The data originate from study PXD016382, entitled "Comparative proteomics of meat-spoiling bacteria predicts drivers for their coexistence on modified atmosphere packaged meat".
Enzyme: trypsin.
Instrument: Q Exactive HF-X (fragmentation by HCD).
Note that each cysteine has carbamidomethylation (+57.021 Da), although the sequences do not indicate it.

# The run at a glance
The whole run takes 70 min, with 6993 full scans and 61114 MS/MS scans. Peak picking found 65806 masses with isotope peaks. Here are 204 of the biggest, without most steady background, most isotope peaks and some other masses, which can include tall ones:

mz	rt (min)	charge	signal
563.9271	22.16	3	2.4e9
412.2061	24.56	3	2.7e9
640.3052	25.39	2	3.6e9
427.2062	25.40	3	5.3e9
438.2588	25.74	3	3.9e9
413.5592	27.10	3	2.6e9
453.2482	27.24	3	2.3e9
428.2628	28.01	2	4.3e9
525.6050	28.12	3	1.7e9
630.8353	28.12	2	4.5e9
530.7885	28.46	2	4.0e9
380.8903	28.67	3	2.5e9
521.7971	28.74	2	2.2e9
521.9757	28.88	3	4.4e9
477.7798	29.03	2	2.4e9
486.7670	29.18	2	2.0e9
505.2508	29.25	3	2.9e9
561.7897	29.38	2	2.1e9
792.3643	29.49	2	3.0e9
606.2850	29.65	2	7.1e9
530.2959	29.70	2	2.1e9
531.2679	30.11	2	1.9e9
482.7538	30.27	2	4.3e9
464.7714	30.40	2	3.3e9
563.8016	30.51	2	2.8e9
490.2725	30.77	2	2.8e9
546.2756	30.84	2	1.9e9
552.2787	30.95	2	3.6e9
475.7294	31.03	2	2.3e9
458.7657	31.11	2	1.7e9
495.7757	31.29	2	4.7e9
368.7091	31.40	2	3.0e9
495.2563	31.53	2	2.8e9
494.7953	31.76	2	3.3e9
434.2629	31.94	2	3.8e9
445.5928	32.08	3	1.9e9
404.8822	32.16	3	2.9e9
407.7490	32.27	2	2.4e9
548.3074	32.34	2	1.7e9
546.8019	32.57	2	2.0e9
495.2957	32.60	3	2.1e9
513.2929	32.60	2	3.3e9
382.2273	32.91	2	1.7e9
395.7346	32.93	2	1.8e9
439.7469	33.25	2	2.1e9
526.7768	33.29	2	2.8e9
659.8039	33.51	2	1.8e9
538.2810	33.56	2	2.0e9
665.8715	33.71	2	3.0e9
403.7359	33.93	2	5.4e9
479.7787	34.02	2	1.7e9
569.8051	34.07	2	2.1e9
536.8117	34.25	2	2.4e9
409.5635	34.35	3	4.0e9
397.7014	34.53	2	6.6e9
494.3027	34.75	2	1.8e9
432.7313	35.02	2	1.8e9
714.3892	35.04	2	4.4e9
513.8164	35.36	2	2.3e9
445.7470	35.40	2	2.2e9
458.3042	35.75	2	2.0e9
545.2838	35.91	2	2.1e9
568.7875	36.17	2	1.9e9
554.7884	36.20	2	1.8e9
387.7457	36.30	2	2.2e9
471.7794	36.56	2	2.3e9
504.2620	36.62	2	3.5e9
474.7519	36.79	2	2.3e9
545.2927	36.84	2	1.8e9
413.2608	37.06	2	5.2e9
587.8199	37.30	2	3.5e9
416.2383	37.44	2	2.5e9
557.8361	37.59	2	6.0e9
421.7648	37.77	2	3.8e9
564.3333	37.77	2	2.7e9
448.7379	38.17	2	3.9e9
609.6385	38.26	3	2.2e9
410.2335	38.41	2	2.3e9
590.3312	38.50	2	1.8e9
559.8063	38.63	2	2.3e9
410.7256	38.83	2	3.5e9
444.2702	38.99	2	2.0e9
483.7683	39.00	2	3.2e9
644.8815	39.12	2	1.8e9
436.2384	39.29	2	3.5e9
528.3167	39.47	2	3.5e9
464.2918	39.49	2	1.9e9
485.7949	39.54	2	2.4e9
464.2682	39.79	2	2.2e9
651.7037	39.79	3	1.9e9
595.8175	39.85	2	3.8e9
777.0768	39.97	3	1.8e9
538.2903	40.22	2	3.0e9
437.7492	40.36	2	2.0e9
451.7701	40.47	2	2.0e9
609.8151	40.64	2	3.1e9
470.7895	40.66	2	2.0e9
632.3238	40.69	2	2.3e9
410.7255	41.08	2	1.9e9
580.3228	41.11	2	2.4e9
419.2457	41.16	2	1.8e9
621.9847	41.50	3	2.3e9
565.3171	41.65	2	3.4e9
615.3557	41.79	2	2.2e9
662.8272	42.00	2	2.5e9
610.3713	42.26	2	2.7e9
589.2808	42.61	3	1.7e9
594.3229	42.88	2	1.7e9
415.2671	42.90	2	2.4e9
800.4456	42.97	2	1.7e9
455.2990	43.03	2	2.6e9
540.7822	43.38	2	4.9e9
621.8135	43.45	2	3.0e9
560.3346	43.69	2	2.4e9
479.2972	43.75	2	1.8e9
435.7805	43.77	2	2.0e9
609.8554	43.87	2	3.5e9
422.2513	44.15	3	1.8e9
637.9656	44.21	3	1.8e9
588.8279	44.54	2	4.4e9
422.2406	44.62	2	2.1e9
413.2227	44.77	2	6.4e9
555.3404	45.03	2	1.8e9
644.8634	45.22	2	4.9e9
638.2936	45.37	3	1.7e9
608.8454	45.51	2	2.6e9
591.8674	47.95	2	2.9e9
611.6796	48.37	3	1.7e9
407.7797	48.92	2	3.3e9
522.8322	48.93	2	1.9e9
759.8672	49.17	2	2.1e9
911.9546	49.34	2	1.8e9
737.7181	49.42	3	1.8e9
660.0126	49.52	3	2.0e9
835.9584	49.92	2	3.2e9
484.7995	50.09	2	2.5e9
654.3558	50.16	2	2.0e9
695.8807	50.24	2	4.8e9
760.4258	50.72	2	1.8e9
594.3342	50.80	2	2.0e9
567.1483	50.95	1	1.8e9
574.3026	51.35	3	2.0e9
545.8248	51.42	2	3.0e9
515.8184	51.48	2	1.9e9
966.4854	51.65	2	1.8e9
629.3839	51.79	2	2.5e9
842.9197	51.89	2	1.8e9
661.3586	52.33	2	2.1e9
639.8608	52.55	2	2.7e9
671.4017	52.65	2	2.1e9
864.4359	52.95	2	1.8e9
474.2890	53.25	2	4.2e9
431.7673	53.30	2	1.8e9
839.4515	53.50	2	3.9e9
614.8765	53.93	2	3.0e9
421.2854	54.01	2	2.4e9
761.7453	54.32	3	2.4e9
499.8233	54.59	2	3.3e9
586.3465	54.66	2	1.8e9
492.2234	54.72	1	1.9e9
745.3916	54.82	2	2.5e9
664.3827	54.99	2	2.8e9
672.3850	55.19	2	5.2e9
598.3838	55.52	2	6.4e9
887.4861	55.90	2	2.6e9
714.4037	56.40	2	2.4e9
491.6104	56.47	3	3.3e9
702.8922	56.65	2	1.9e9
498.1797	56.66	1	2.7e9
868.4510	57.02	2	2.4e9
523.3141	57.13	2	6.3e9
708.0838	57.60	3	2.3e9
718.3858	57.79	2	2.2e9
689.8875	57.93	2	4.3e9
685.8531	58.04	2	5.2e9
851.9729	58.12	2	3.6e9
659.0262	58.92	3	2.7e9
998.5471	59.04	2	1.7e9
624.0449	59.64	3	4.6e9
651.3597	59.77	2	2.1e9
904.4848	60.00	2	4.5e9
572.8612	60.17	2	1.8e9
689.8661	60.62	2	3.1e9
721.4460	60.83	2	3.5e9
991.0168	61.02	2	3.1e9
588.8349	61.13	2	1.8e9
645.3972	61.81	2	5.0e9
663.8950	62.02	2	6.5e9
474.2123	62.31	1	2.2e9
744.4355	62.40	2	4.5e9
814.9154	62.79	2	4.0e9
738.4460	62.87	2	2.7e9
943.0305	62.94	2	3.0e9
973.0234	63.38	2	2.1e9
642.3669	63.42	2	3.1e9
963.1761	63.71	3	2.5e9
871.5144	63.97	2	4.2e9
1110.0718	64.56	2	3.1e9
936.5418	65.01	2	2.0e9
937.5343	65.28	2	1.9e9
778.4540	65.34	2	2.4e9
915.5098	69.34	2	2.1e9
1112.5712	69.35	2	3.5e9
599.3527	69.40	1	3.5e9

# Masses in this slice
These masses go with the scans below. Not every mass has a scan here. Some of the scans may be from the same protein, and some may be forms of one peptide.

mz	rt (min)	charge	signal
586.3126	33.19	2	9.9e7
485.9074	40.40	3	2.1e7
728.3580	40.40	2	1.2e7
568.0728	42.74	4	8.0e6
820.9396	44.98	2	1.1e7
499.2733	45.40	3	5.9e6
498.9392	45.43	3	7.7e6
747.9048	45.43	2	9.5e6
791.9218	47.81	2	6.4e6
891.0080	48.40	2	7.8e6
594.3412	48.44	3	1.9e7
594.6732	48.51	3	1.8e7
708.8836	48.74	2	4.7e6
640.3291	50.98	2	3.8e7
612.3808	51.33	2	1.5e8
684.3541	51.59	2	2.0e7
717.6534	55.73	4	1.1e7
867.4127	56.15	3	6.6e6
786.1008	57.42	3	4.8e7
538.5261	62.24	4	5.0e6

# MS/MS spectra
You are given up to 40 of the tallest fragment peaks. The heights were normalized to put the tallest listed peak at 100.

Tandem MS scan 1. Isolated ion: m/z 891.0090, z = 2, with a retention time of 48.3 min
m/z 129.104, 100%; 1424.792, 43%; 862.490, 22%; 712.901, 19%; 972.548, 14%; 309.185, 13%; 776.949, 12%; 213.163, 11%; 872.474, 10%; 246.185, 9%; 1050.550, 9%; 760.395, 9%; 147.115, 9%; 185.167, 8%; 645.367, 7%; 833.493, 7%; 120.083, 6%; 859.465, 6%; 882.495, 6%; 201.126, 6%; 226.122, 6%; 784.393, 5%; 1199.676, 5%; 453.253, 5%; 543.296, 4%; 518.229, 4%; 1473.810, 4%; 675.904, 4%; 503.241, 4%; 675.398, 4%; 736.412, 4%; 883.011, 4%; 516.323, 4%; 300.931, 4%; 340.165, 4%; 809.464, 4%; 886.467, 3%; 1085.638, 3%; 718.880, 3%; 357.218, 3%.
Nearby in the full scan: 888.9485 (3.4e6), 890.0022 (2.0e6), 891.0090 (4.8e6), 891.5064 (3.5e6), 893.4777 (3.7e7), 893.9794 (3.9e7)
Peptide call: DLKPQNILVDENGVVK (very high, 99%)
Fragment matches:
y(1): 147.115
y(2): 246.185
y(5): 516.323
y(6): 645.367
y(7): 760.395
y(8): 859.465
y(9): 972.548
y(10): 1085.638
y(11): 1199.676
y(13): 1424.792
y(13)^2: 712.901
y(14)^2: 776.949
y(15)^2: 833.493
b(3): 357.218
b(7): 809.464
b(13)^2: 718.880
y(1)-H2O: 129.104
a(2): 201.126
precursor-NH3^2: 882.495
LV-CO internal: 185.167
LV internal: 213.163
PQ internal: 226.122
PQN internal: 340.165
PQNI internal: 453.253

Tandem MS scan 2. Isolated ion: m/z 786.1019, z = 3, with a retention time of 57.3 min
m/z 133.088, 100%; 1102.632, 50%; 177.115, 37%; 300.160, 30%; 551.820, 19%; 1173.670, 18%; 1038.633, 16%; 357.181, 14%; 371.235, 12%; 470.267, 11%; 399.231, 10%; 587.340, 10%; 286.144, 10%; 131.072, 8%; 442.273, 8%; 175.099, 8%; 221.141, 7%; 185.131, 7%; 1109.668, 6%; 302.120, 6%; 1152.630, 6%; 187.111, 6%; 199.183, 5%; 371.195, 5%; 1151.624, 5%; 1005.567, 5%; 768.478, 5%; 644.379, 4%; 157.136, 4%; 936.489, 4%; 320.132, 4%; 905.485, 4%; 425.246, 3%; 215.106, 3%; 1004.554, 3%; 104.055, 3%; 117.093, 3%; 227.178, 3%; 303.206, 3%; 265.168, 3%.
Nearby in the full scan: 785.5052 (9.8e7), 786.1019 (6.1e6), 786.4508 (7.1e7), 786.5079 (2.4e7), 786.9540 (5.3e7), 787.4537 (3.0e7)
Peptide call: none found

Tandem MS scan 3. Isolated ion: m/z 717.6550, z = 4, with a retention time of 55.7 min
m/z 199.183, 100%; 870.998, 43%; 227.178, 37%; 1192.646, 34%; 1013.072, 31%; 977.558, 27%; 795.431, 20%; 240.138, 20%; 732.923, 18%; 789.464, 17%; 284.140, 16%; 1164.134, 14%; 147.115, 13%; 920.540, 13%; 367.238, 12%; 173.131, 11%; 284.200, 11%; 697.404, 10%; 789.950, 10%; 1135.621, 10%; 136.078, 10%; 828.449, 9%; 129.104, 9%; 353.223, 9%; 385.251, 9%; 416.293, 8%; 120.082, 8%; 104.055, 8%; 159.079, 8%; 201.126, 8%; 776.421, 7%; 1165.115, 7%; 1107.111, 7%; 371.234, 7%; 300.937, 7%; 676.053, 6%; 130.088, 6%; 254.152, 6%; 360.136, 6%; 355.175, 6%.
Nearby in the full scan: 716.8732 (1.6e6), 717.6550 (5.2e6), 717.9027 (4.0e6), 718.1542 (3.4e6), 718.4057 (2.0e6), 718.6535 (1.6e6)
Peptide call: IIGTVGGGGMANVYLAHDLILDRDVAVK (very high, 99%)
Fragment matches:
y(1): 147.115
y(4): 416.293
y(12)^2: 697.404
y(13)^2: 732.923
y(14)^2: 789.464
y(15)^2: 870.998
y(16)^2: 920.540
y(17)^2: 977.558
y(18)^2: 1013.072
y(20)^2: 1107.111
y(21)^2: 1135.621
y(22)^2: 1164.134
y(22)^3: 776.421
y(23)^2: 1192.646
y(23)^3: 795.431
y(24)^3: 828.449
b(2): 227.178
b(3): 284.200
b(4): 385.251
y(1)-H2O: 129.104
y(1)-NH3: 130.088
b(4)-H2O: 367.238
a(2): 199.183
GT internal: 159.079
TV-CO internal: 173.131
TV internal: 201.126
IGTV internal: 371.234
Imm-M: 104.055
Imm-Y: 136.078

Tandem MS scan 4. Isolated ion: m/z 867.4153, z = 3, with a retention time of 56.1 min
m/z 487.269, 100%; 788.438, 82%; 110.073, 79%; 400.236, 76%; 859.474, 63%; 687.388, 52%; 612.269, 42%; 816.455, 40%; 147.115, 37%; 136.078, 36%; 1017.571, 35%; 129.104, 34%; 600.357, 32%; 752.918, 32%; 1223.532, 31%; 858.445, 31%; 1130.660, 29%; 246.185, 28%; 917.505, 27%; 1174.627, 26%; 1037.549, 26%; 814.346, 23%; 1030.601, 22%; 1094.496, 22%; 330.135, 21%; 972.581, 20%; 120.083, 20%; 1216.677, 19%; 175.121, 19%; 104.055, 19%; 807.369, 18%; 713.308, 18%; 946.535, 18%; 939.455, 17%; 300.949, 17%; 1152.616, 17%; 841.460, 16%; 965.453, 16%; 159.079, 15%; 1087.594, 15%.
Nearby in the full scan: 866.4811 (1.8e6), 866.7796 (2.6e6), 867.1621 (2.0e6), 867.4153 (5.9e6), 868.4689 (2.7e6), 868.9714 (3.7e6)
Peptide call: EATDRYASAEEMASDLATSLSPQR as its M+1 isotope (very high, 99%)
Fragment matches:
y(1): 175.121
y(3): 400.236
y(4): 487.269
y(5): 600.357
y(6): 687.388
y(7): 788.438
y(8): 859.474
y(10): 1087.594
y(11): 1174.627
b(7): 807.369
b(9): 965.453
b(10): 1094.496
b(11): 1223.532
b(11)^2: 612.269
b(13)^2: 713.308
b(15)^2: 814.346
y(8)-H2O: 841.460
AS internal: 159.079
AEE internal: 330.135
Imm-M: 104.055
Imm-Y: 136.078

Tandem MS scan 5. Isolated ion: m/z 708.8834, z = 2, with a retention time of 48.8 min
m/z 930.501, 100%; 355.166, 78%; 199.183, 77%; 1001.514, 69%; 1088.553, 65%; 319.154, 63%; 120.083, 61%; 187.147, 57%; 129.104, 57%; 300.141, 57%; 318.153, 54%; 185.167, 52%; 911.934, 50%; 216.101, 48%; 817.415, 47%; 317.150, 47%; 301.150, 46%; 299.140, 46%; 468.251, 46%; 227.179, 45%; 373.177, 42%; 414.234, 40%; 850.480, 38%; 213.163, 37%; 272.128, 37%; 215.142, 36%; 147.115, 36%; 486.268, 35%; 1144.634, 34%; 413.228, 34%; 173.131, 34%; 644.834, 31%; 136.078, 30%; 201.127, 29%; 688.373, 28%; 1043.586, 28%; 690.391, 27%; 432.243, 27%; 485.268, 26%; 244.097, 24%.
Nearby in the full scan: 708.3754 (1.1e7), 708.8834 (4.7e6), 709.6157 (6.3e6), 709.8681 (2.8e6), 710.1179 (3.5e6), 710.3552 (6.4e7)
Peptide call: DGVTILEDNNVVK as its M+1 isotope (very high, 99%)
Fragment matches:
y(1): 147.115
y(6): 688.373
y(7): 817.415
y(8): 930.501
y(9): 1043.586
y(10): 1144.634
b(3): 272.128
b(4): 373.177
y(1)-H2O: 129.104
b(4)-H2O: 355.166
b(5)-H2O: 468.251

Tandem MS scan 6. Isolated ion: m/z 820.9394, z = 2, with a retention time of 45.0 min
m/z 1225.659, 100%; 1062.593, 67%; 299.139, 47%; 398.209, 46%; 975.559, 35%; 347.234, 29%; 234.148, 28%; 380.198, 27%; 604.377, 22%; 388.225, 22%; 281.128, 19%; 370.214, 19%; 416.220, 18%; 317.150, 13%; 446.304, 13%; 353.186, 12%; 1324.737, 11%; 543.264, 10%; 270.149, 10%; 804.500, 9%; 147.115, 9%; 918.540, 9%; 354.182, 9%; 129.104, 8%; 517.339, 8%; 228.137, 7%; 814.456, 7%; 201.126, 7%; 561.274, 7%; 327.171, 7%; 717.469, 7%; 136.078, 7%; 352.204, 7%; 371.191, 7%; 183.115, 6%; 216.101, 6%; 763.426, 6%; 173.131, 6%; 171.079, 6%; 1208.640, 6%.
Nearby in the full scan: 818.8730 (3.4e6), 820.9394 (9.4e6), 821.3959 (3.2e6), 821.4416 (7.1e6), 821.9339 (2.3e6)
Peptide call: AGSTVYSGNSISAVISK (very high, 99%)
Fragment matches:
y(1): 147.115
y(2): 234.148
y(3): 347.234
y(4): 446.304
y(5): 517.339
y(6): 604.377
y(8): 804.500
y(9): 918.540
y(10): 975.559
y(11): 1062.593
y(12): 1225.659
y(13): 1324.737
b(3): 216.101
b(4): 317.150
b(5): 416.220
y(1)-H2O: 129.104
y(12)-NH3: 1208.640
b(4)-H2O: 299.139
b(5)-H2O: 398.209
b(6)-H2O: 561.274
a(5): 388.225
TV-CO internal: 173.131
TV-H2O internal: 183.115
TV internal: 201.126
Imm-Y: 136.078

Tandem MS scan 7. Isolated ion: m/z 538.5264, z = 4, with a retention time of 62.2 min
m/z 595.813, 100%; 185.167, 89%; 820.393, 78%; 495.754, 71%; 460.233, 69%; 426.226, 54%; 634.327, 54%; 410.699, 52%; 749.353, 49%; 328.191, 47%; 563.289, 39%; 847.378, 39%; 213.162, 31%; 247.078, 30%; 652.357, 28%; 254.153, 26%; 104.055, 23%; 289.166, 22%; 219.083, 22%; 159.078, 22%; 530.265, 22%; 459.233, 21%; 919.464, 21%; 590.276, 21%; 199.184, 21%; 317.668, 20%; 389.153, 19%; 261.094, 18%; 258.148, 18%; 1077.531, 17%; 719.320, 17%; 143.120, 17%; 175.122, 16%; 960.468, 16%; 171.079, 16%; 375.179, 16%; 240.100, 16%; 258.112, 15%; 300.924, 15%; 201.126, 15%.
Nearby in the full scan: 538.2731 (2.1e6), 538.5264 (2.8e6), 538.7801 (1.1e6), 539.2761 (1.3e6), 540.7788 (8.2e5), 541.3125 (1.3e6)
Peptide call: VIDMMEQILSAVADAHHNR as its M+1 isotope (very high, 99%)
Fragment matches:
y(1): 175.122
y(2): 289.166
y(3): 426.226
y(4): 563.289
y(5): 634.327
y(5)^2: 317.668
y(6): 749.353
y(6)^2: 375.179
y(7): 820.393
y(7)^2: 410.699
y(8): 919.464
y(8)^2: 460.233
y(9)^2: 495.754
y(10): 1077.531
y(11)^2: 595.813
y(12)^2: 652.357
b(2): 213.162
b(3): 328.191
b(4): 459.233
b(5): 590.276
b(6): 719.320
b(7): 847.378
b(8): 960.468
y(10)-H2O^2: 530.265
a(2): 185.167
SA internal: 159.078
LS internal: 201.126
DM-CO internal: 219.083
EQ-H2O internal: 240.100
DM internal: 247.078
EQ internal: 258.112
SAV internal: 258.148
ME internal: 261.094
MEQ internal: 389.153
Imm-M: 104.055

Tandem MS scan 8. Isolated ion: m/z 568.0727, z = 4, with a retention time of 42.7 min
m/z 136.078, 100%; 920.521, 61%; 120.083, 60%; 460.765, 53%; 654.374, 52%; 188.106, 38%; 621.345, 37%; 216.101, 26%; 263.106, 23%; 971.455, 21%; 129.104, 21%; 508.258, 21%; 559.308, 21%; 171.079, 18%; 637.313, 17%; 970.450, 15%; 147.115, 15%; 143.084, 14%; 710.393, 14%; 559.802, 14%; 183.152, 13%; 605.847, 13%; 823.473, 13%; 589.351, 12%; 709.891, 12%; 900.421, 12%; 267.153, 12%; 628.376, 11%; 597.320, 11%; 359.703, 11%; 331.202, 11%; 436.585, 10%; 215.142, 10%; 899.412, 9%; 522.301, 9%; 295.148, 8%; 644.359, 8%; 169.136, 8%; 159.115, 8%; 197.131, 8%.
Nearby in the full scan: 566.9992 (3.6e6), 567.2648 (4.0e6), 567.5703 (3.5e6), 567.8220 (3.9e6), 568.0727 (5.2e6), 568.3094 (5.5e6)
Peptide call: IHEQLPIEPPVEEKPISPSK as its M+2 isotope (high, 90%)
Fragment matches:
y(1): 147.115
y(3): 331.202
y(6): 628.376
y(11)^2: 605.847
y(12)^2: 654.374
y(12)^3: 436.585
b(4): 508.258
b(5): 621.345
b(6)^2: 359.703
y(1)-H2O: 129.104
y(13)-H2O^2: 709.891
y(13)-H2O^2 isotope: 710.393

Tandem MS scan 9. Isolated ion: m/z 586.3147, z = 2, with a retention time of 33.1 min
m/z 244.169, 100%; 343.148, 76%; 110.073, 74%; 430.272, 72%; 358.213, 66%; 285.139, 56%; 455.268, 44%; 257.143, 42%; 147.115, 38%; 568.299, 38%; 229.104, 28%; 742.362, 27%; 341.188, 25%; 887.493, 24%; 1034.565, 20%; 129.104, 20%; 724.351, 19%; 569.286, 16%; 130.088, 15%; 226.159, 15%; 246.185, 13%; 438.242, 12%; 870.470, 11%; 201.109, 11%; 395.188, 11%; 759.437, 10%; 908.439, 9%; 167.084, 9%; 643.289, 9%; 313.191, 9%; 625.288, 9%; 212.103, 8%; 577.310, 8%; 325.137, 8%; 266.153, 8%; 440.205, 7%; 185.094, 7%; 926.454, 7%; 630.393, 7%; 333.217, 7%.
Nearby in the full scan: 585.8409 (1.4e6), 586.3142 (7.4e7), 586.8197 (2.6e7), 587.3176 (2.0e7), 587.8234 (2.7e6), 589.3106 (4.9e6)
Peptide call: HFQETVPSVK (very high, 99%)
Fragment matches:
y(1): 147.115
y(2): 246.185
y(3): 333.217
y(4): 430.272
y(6): 630.393
y(7): 759.437
y(8): 887.493
y(9): 1034.565
b(2): 285.139
b(5): 643.289
b(6): 742.362
b(8): 926.454
y(1)-H2O: 129.104
y(1)-NH3: 130.088
y(8)-NH3: 870.470
b(3)-H2O: 395.188
b(5)-H2O: 625.288
b(6)-H2O: 724.351
b(8)-H2O: 908.439
a(2): 257.143
precursor-H2O^2: 577.310
PS-H2O internal: 167.084
PS internal: 185.094
Imm-H: 110.073

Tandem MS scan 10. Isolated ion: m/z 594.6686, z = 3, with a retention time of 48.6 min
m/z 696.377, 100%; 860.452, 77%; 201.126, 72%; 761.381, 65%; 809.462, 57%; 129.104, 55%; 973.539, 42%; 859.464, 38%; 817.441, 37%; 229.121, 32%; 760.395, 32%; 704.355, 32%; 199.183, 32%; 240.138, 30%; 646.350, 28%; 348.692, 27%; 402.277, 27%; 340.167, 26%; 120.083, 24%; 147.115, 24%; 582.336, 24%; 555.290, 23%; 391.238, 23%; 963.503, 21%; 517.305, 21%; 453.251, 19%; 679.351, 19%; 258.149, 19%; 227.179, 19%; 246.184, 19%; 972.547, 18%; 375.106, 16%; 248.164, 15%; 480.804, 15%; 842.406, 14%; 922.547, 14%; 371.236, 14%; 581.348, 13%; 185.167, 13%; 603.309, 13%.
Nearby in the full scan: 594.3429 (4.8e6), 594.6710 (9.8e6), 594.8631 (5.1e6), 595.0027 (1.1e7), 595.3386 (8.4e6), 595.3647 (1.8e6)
Compared with scan 1, this peptide measures about 0.98 Da heavier. Shared peaks include scan 1's b(7), y(1) and y(2). Shifted by that mass: scan 1's y(5) to 517.305, y(6) to 646.350, y(7) to 761.381, y(8) to 860.452, y(9) to 973.539.
Peptide call: DLKPQNILVDEN(deam)GVVK (very high, 99%)
Fragment matches:
y(1): 147.115
y(2): 246.184
y(4): 402.277
y(5): 517.305
y(6): 646.350
y(7): 761.381
y(8): 860.452
y(9): 973.539
b(2): 229.121
b(5): 582.336
b(6): 696.377
b(6)^2: 348.692
b(7): 809.462
b(8): 922.547
y(1)-H2O: 129.104
b(6)-NH3: 679.351
b(14)-NH3^2: 760.395
a(2): 201.126
IL-CO internal: 199.183
IL internal: 227.179
PQN internal: 340.167
PQNI internal: 453.251

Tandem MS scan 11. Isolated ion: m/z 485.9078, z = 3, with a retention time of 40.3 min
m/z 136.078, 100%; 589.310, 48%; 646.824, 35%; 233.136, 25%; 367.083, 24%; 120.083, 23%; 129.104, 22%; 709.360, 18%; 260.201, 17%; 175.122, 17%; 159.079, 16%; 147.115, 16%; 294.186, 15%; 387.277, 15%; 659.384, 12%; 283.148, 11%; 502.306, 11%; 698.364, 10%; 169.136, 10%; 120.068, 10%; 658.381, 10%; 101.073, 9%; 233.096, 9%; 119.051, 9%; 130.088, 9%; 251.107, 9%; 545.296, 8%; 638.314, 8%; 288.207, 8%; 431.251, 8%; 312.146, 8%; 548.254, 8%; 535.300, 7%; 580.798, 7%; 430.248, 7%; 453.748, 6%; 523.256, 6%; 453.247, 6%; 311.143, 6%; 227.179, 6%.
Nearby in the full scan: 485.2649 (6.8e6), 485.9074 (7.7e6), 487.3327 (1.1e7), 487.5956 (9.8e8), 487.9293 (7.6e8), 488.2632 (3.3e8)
Peptide call: YDFREDQDVIR (very high, 99%)
Fragment matches:
y(1): 175.122
y(2): 288.207
y(3): 387.277
y(4): 502.306
y(9)^2: 589.310
y(10)^2: 646.824
y(9)-NH3^2: 580.798
y(10)-NH3^2: 638.314
a(2): 251.107
DFRE internal: 548.254
Imm-Q: 101.073
Imm-F: 120.083
Imm-Y: 136.078

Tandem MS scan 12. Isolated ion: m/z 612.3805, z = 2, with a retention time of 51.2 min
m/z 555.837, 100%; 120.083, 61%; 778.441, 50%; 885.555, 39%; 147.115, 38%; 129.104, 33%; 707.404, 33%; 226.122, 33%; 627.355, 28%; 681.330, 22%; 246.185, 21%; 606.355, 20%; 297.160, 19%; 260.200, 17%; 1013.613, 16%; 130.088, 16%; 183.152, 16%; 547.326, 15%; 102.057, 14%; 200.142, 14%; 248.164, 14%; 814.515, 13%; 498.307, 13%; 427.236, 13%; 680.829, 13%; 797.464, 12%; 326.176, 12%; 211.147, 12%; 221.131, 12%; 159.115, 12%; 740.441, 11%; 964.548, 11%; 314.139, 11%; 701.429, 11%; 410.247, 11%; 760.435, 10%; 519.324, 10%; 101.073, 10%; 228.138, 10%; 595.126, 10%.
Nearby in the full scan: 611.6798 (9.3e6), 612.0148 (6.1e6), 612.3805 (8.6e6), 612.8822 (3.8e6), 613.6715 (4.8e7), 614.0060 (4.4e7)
Peptide call: IPQALENVVLK (very high, 99%)
Fragment matches:
y(1): 147.115
y(2): 260.200
y(6): 701.429
y(7): 814.515
y(8): 885.555
y(9): 1013.613
y(10)^2: 555.837
b(2): 211.147
b(4): 410.247
y(1)-H2O: 129.104
y(1)-NH3: 130.088
y(9)-H2O^2: 498.307
y(10)-NH3^2: 547.326
a(2): 183.152
PQ internal: 226.122
PQA internal: 297.160
Imm-Q: 101.073
Imm-E: 102.057
Probable second peptide in the scan: ANKAELIESVATSTGLTK/3 at m/z 611.68, with y(2) 248.164, y(5) 519.324, y(6) 606.355, b(6) 627.355, y(7) 707.404, b(7) 740.441, y(8) 778.441, y(10) 964.548

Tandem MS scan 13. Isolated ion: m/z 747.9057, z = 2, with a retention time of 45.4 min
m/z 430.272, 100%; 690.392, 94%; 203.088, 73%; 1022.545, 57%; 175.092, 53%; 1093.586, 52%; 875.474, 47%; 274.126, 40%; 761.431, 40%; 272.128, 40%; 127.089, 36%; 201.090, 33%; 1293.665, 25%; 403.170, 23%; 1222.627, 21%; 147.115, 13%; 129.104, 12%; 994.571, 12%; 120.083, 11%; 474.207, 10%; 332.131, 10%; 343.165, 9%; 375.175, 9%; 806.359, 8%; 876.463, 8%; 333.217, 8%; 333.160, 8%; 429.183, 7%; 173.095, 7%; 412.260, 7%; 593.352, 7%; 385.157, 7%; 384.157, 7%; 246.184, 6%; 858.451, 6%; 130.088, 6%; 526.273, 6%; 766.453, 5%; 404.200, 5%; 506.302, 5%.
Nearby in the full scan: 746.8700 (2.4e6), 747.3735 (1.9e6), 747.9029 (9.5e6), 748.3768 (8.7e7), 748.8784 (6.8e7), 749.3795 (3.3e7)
Peptide call: ENSAVDLFISSGKK (high, 90%)
Fragment matches:
y(1): 147.115
y(5): 506.302
y(7): 766.453
y(9): 994.571
y(1)-NH3: 130.088
b(4)-H2O: 384.157
Imm-F: 120.083

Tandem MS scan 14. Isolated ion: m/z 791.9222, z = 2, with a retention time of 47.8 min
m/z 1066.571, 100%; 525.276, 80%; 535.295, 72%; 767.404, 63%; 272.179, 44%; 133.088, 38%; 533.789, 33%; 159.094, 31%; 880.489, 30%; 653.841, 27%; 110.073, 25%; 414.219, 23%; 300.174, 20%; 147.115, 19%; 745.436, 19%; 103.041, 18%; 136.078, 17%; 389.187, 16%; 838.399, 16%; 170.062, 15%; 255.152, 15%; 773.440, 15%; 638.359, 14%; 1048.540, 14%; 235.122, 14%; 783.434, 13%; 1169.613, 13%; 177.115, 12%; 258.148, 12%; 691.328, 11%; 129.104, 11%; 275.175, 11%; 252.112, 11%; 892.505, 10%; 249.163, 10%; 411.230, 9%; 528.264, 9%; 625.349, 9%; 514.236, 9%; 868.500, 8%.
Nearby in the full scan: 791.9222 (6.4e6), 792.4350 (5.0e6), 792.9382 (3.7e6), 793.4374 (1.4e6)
Peptide call: YIHNYFPIPYQK (high, 90%)
Fragment matches:
y(1): 147.115
y(2): 275.175
y(4): 535.295
y(6): 745.436
y(7): 892.505
y(9): 1169.613
y(10)^2: 653.841
b(3): 414.219
b(4): 528.264
b(5): 691.328
b(6): 838.399
b(8): 1048.540
y(1)-H2O: 129.104
y(2)-NH3: 258.148
a(2): 249.163
PYQ internal: 389.187
Imm-H: 110.073
Imm-Y: 136.078

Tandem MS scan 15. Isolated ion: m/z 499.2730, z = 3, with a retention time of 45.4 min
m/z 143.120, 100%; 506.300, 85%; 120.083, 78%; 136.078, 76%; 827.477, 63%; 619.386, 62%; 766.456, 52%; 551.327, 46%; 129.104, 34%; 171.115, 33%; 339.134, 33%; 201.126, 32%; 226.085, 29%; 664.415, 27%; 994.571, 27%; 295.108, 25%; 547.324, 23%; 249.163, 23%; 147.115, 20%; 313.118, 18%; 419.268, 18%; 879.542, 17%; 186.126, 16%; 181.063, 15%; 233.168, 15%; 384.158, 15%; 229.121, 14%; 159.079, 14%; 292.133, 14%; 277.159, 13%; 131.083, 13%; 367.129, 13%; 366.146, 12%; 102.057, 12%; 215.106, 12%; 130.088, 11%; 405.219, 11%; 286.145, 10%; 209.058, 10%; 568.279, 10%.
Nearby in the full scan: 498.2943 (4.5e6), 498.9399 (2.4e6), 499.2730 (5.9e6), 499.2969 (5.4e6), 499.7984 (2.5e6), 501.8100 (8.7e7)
Peptide call: ENSAVDLFISSGKK as its M+1 isotope (very high, 99%)
Fragment matches:
y(1): 147.115
y(4): 419.268
y(5): 506.300
y(6): 619.386
y(7): 766.456
y(8): 879.542
y(9): 994.571
y(10)^2: 547.324
y(1)-H2O: 129.104
y(1)-NH3: 130.088
b(2)-H2O: 226.085
b(3)-H2O: 313.118
b(4)-H2O: 384.158
a(1): 102.057
SA-CO internal: 131.083
AV-CO internal: 143.120
SA internal: 159.079
AV internal: 171.115
GK internal: 186.126
IS internal: 201.126
VD internal: 215.106
DL internal: 229.121
AVD internal: 286.145
Imm-F: 120.083

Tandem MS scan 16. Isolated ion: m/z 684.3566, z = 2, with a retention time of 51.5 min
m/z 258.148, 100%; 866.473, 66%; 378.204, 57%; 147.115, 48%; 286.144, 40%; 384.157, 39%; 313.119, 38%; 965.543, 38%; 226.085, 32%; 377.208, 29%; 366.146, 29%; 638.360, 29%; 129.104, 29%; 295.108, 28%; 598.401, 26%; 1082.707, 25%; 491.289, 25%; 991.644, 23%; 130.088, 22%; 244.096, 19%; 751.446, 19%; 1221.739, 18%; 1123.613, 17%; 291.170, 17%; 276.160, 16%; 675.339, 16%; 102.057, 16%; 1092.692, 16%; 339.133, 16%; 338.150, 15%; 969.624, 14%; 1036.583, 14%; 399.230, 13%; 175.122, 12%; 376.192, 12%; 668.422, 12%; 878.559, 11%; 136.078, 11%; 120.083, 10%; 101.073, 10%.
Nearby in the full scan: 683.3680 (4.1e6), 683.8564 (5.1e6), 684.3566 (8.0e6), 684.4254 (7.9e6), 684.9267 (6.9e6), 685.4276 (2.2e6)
Peptide call: ENSAVDLFISSGK as its M+1 isotope (very high, 99%)
Fragment matches:
y(1): 147.115
y(3): 291.170
y(4): 378.204
y(5): 491.289
y(6): 638.360
y(7): 751.446
y(8): 866.473
y(9): 965.543
y(10): 1036.583
y(11): 1123.613
b(2): 244.096
y(1)-H2O: 129.104
y(1)-NH3: 130.088
b(2)-H2O: 226.085
b(3)-H2O: 313.119
b(4)-H2O: 384.157
a(1): 102.057
precursor-NH3^2: 675.339
SAV internal: 258.148
AVD internal: 286.144
DLF internal: 376.192
AVDL internal: 399.230
Imm-F: 120.083

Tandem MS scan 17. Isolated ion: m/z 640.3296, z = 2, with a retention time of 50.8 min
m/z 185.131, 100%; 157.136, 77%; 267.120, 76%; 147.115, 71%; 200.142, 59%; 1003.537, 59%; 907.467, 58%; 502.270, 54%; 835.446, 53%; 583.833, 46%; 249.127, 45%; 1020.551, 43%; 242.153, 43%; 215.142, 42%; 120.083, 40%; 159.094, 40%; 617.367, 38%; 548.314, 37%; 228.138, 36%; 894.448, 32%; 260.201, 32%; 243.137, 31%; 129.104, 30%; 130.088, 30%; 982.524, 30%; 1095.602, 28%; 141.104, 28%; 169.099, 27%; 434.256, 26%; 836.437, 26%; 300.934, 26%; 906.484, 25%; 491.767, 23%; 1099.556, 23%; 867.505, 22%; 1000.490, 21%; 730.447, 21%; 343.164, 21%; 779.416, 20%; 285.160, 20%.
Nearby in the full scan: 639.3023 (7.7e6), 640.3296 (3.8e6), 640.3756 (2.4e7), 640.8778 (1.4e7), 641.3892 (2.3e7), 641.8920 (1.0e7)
Peptide call: FEPASMLEVTR (high, 90%)
Fragment matches:
y(5): 617.367
y(7): 835.446
y(8): 906.484
y(9): 1003.537
y(9)^2: 502.270
a(2): 249.127
Imm-F: 120.083
Probable second peptide in the scan: IALDHIDEIIK/2 at m/z 640.38, with y(1) 147.115, b(2) 185.131, y(2) 260.201, y(6) 730.447, y(7) 867.505, b(8) 907.467, b(9) 1020.551

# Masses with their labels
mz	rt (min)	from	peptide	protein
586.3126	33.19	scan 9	HFQETVPSVK	non-specific serine/threonine protein kinase (A0A7Z8G4C4)
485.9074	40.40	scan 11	YDFREDQDVIR	non-specific serine/threonine protein kinase (A0A7Z8G4C4)
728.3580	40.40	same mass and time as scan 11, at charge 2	YDFREDQDVIR	non-specific serine/threonine protein kinase (A0A7Z8G4C4)
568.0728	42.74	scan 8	IHEQLPIEPPVEEKPISPSK as its M+2 isotope	non-specific serine/threonine protein kinase (A0A7Z8G4C4)
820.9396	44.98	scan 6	AGSTVYSGNSISAVISK	non-specific serine/threonine protein kinase (A0A7Z8G4C4)
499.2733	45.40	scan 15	ENSAVDLFISSGKK as its M+1 isotope	non-specific serine/threonine protein kinase (A0A7Z8G4C4)
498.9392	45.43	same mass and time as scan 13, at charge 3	ENSAVDLFISSGKK	non-specific serine/threonine protein kinase (A0A7Z8G4C4)
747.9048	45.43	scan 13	ENSAVDLFISSGKK	non-specific serine/threonine protein kinase (A0A7Z8G4C4)
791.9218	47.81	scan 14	YIHNYFPIPYQK	non-specific serine/threonine protein kinase (A0A7Z8G4C4)
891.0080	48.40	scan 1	DLKPQNILVDENGVVK	non-specific serine/threonine protein kinase (A0A7Z8G4C4)
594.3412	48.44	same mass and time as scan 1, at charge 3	DLKPQNILVDENGVVK	non-specific serine/threonine protein kinase (A0A7Z8G4C4)
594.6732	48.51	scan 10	DLKPQNILVDEN(deam)GVVK	non-specific serine/threonine protein kinase (A0A7Z8G4C4)
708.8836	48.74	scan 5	DGVTILEDNNVVK as its M+1 isotope	non-specific serine/threonine protein kinase (A0A7Z8G4C4)
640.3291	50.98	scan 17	FEPASMLEVTR	non-specific serine/threonine protein kinase (A0A7Z8G4C4)
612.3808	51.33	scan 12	IPQALENVVLK	non-specific serine/threonine protein kinase (A0A7Z8G4C4)
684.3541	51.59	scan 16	ENSAVDLFISSGK as its M+1 isotope	non-specific serine/threonine protein kinase (A0A7Z8G4C4)
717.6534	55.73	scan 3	IIGTVGGGGMANVYLAHDLILDRDVAVK	non-specific serine/threonine protein kinase (A0A7Z8G4C4)
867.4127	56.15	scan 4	EATDRYASAEEMASDLATSLSPQR as its M+1 isotope	non-specific serine/threonine protein kinase (A0A7Z8G4C4)
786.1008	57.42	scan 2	unknown	-
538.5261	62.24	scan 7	VIDMMEQILSAVADAHHNR as its M+1 isotope	non-specific serine/threonine protein kinase (A0A7Z8G4C4)

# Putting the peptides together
- Scans 1, 3, 4, 5, 6, 7, 8, 9, 10, 11, 12, 13, 14, 15, 16 and 17: 14 peptides of non-specific serine/threonine protein kinase (CKN69_10845, A0A7Z8G4C4). These scans cover residues 13-40, 44-54, 99-129, 134-149, 222-231, 237-247, 252-275, 281-311, 409-422, 538-554 and 654-666 of its 666 residues.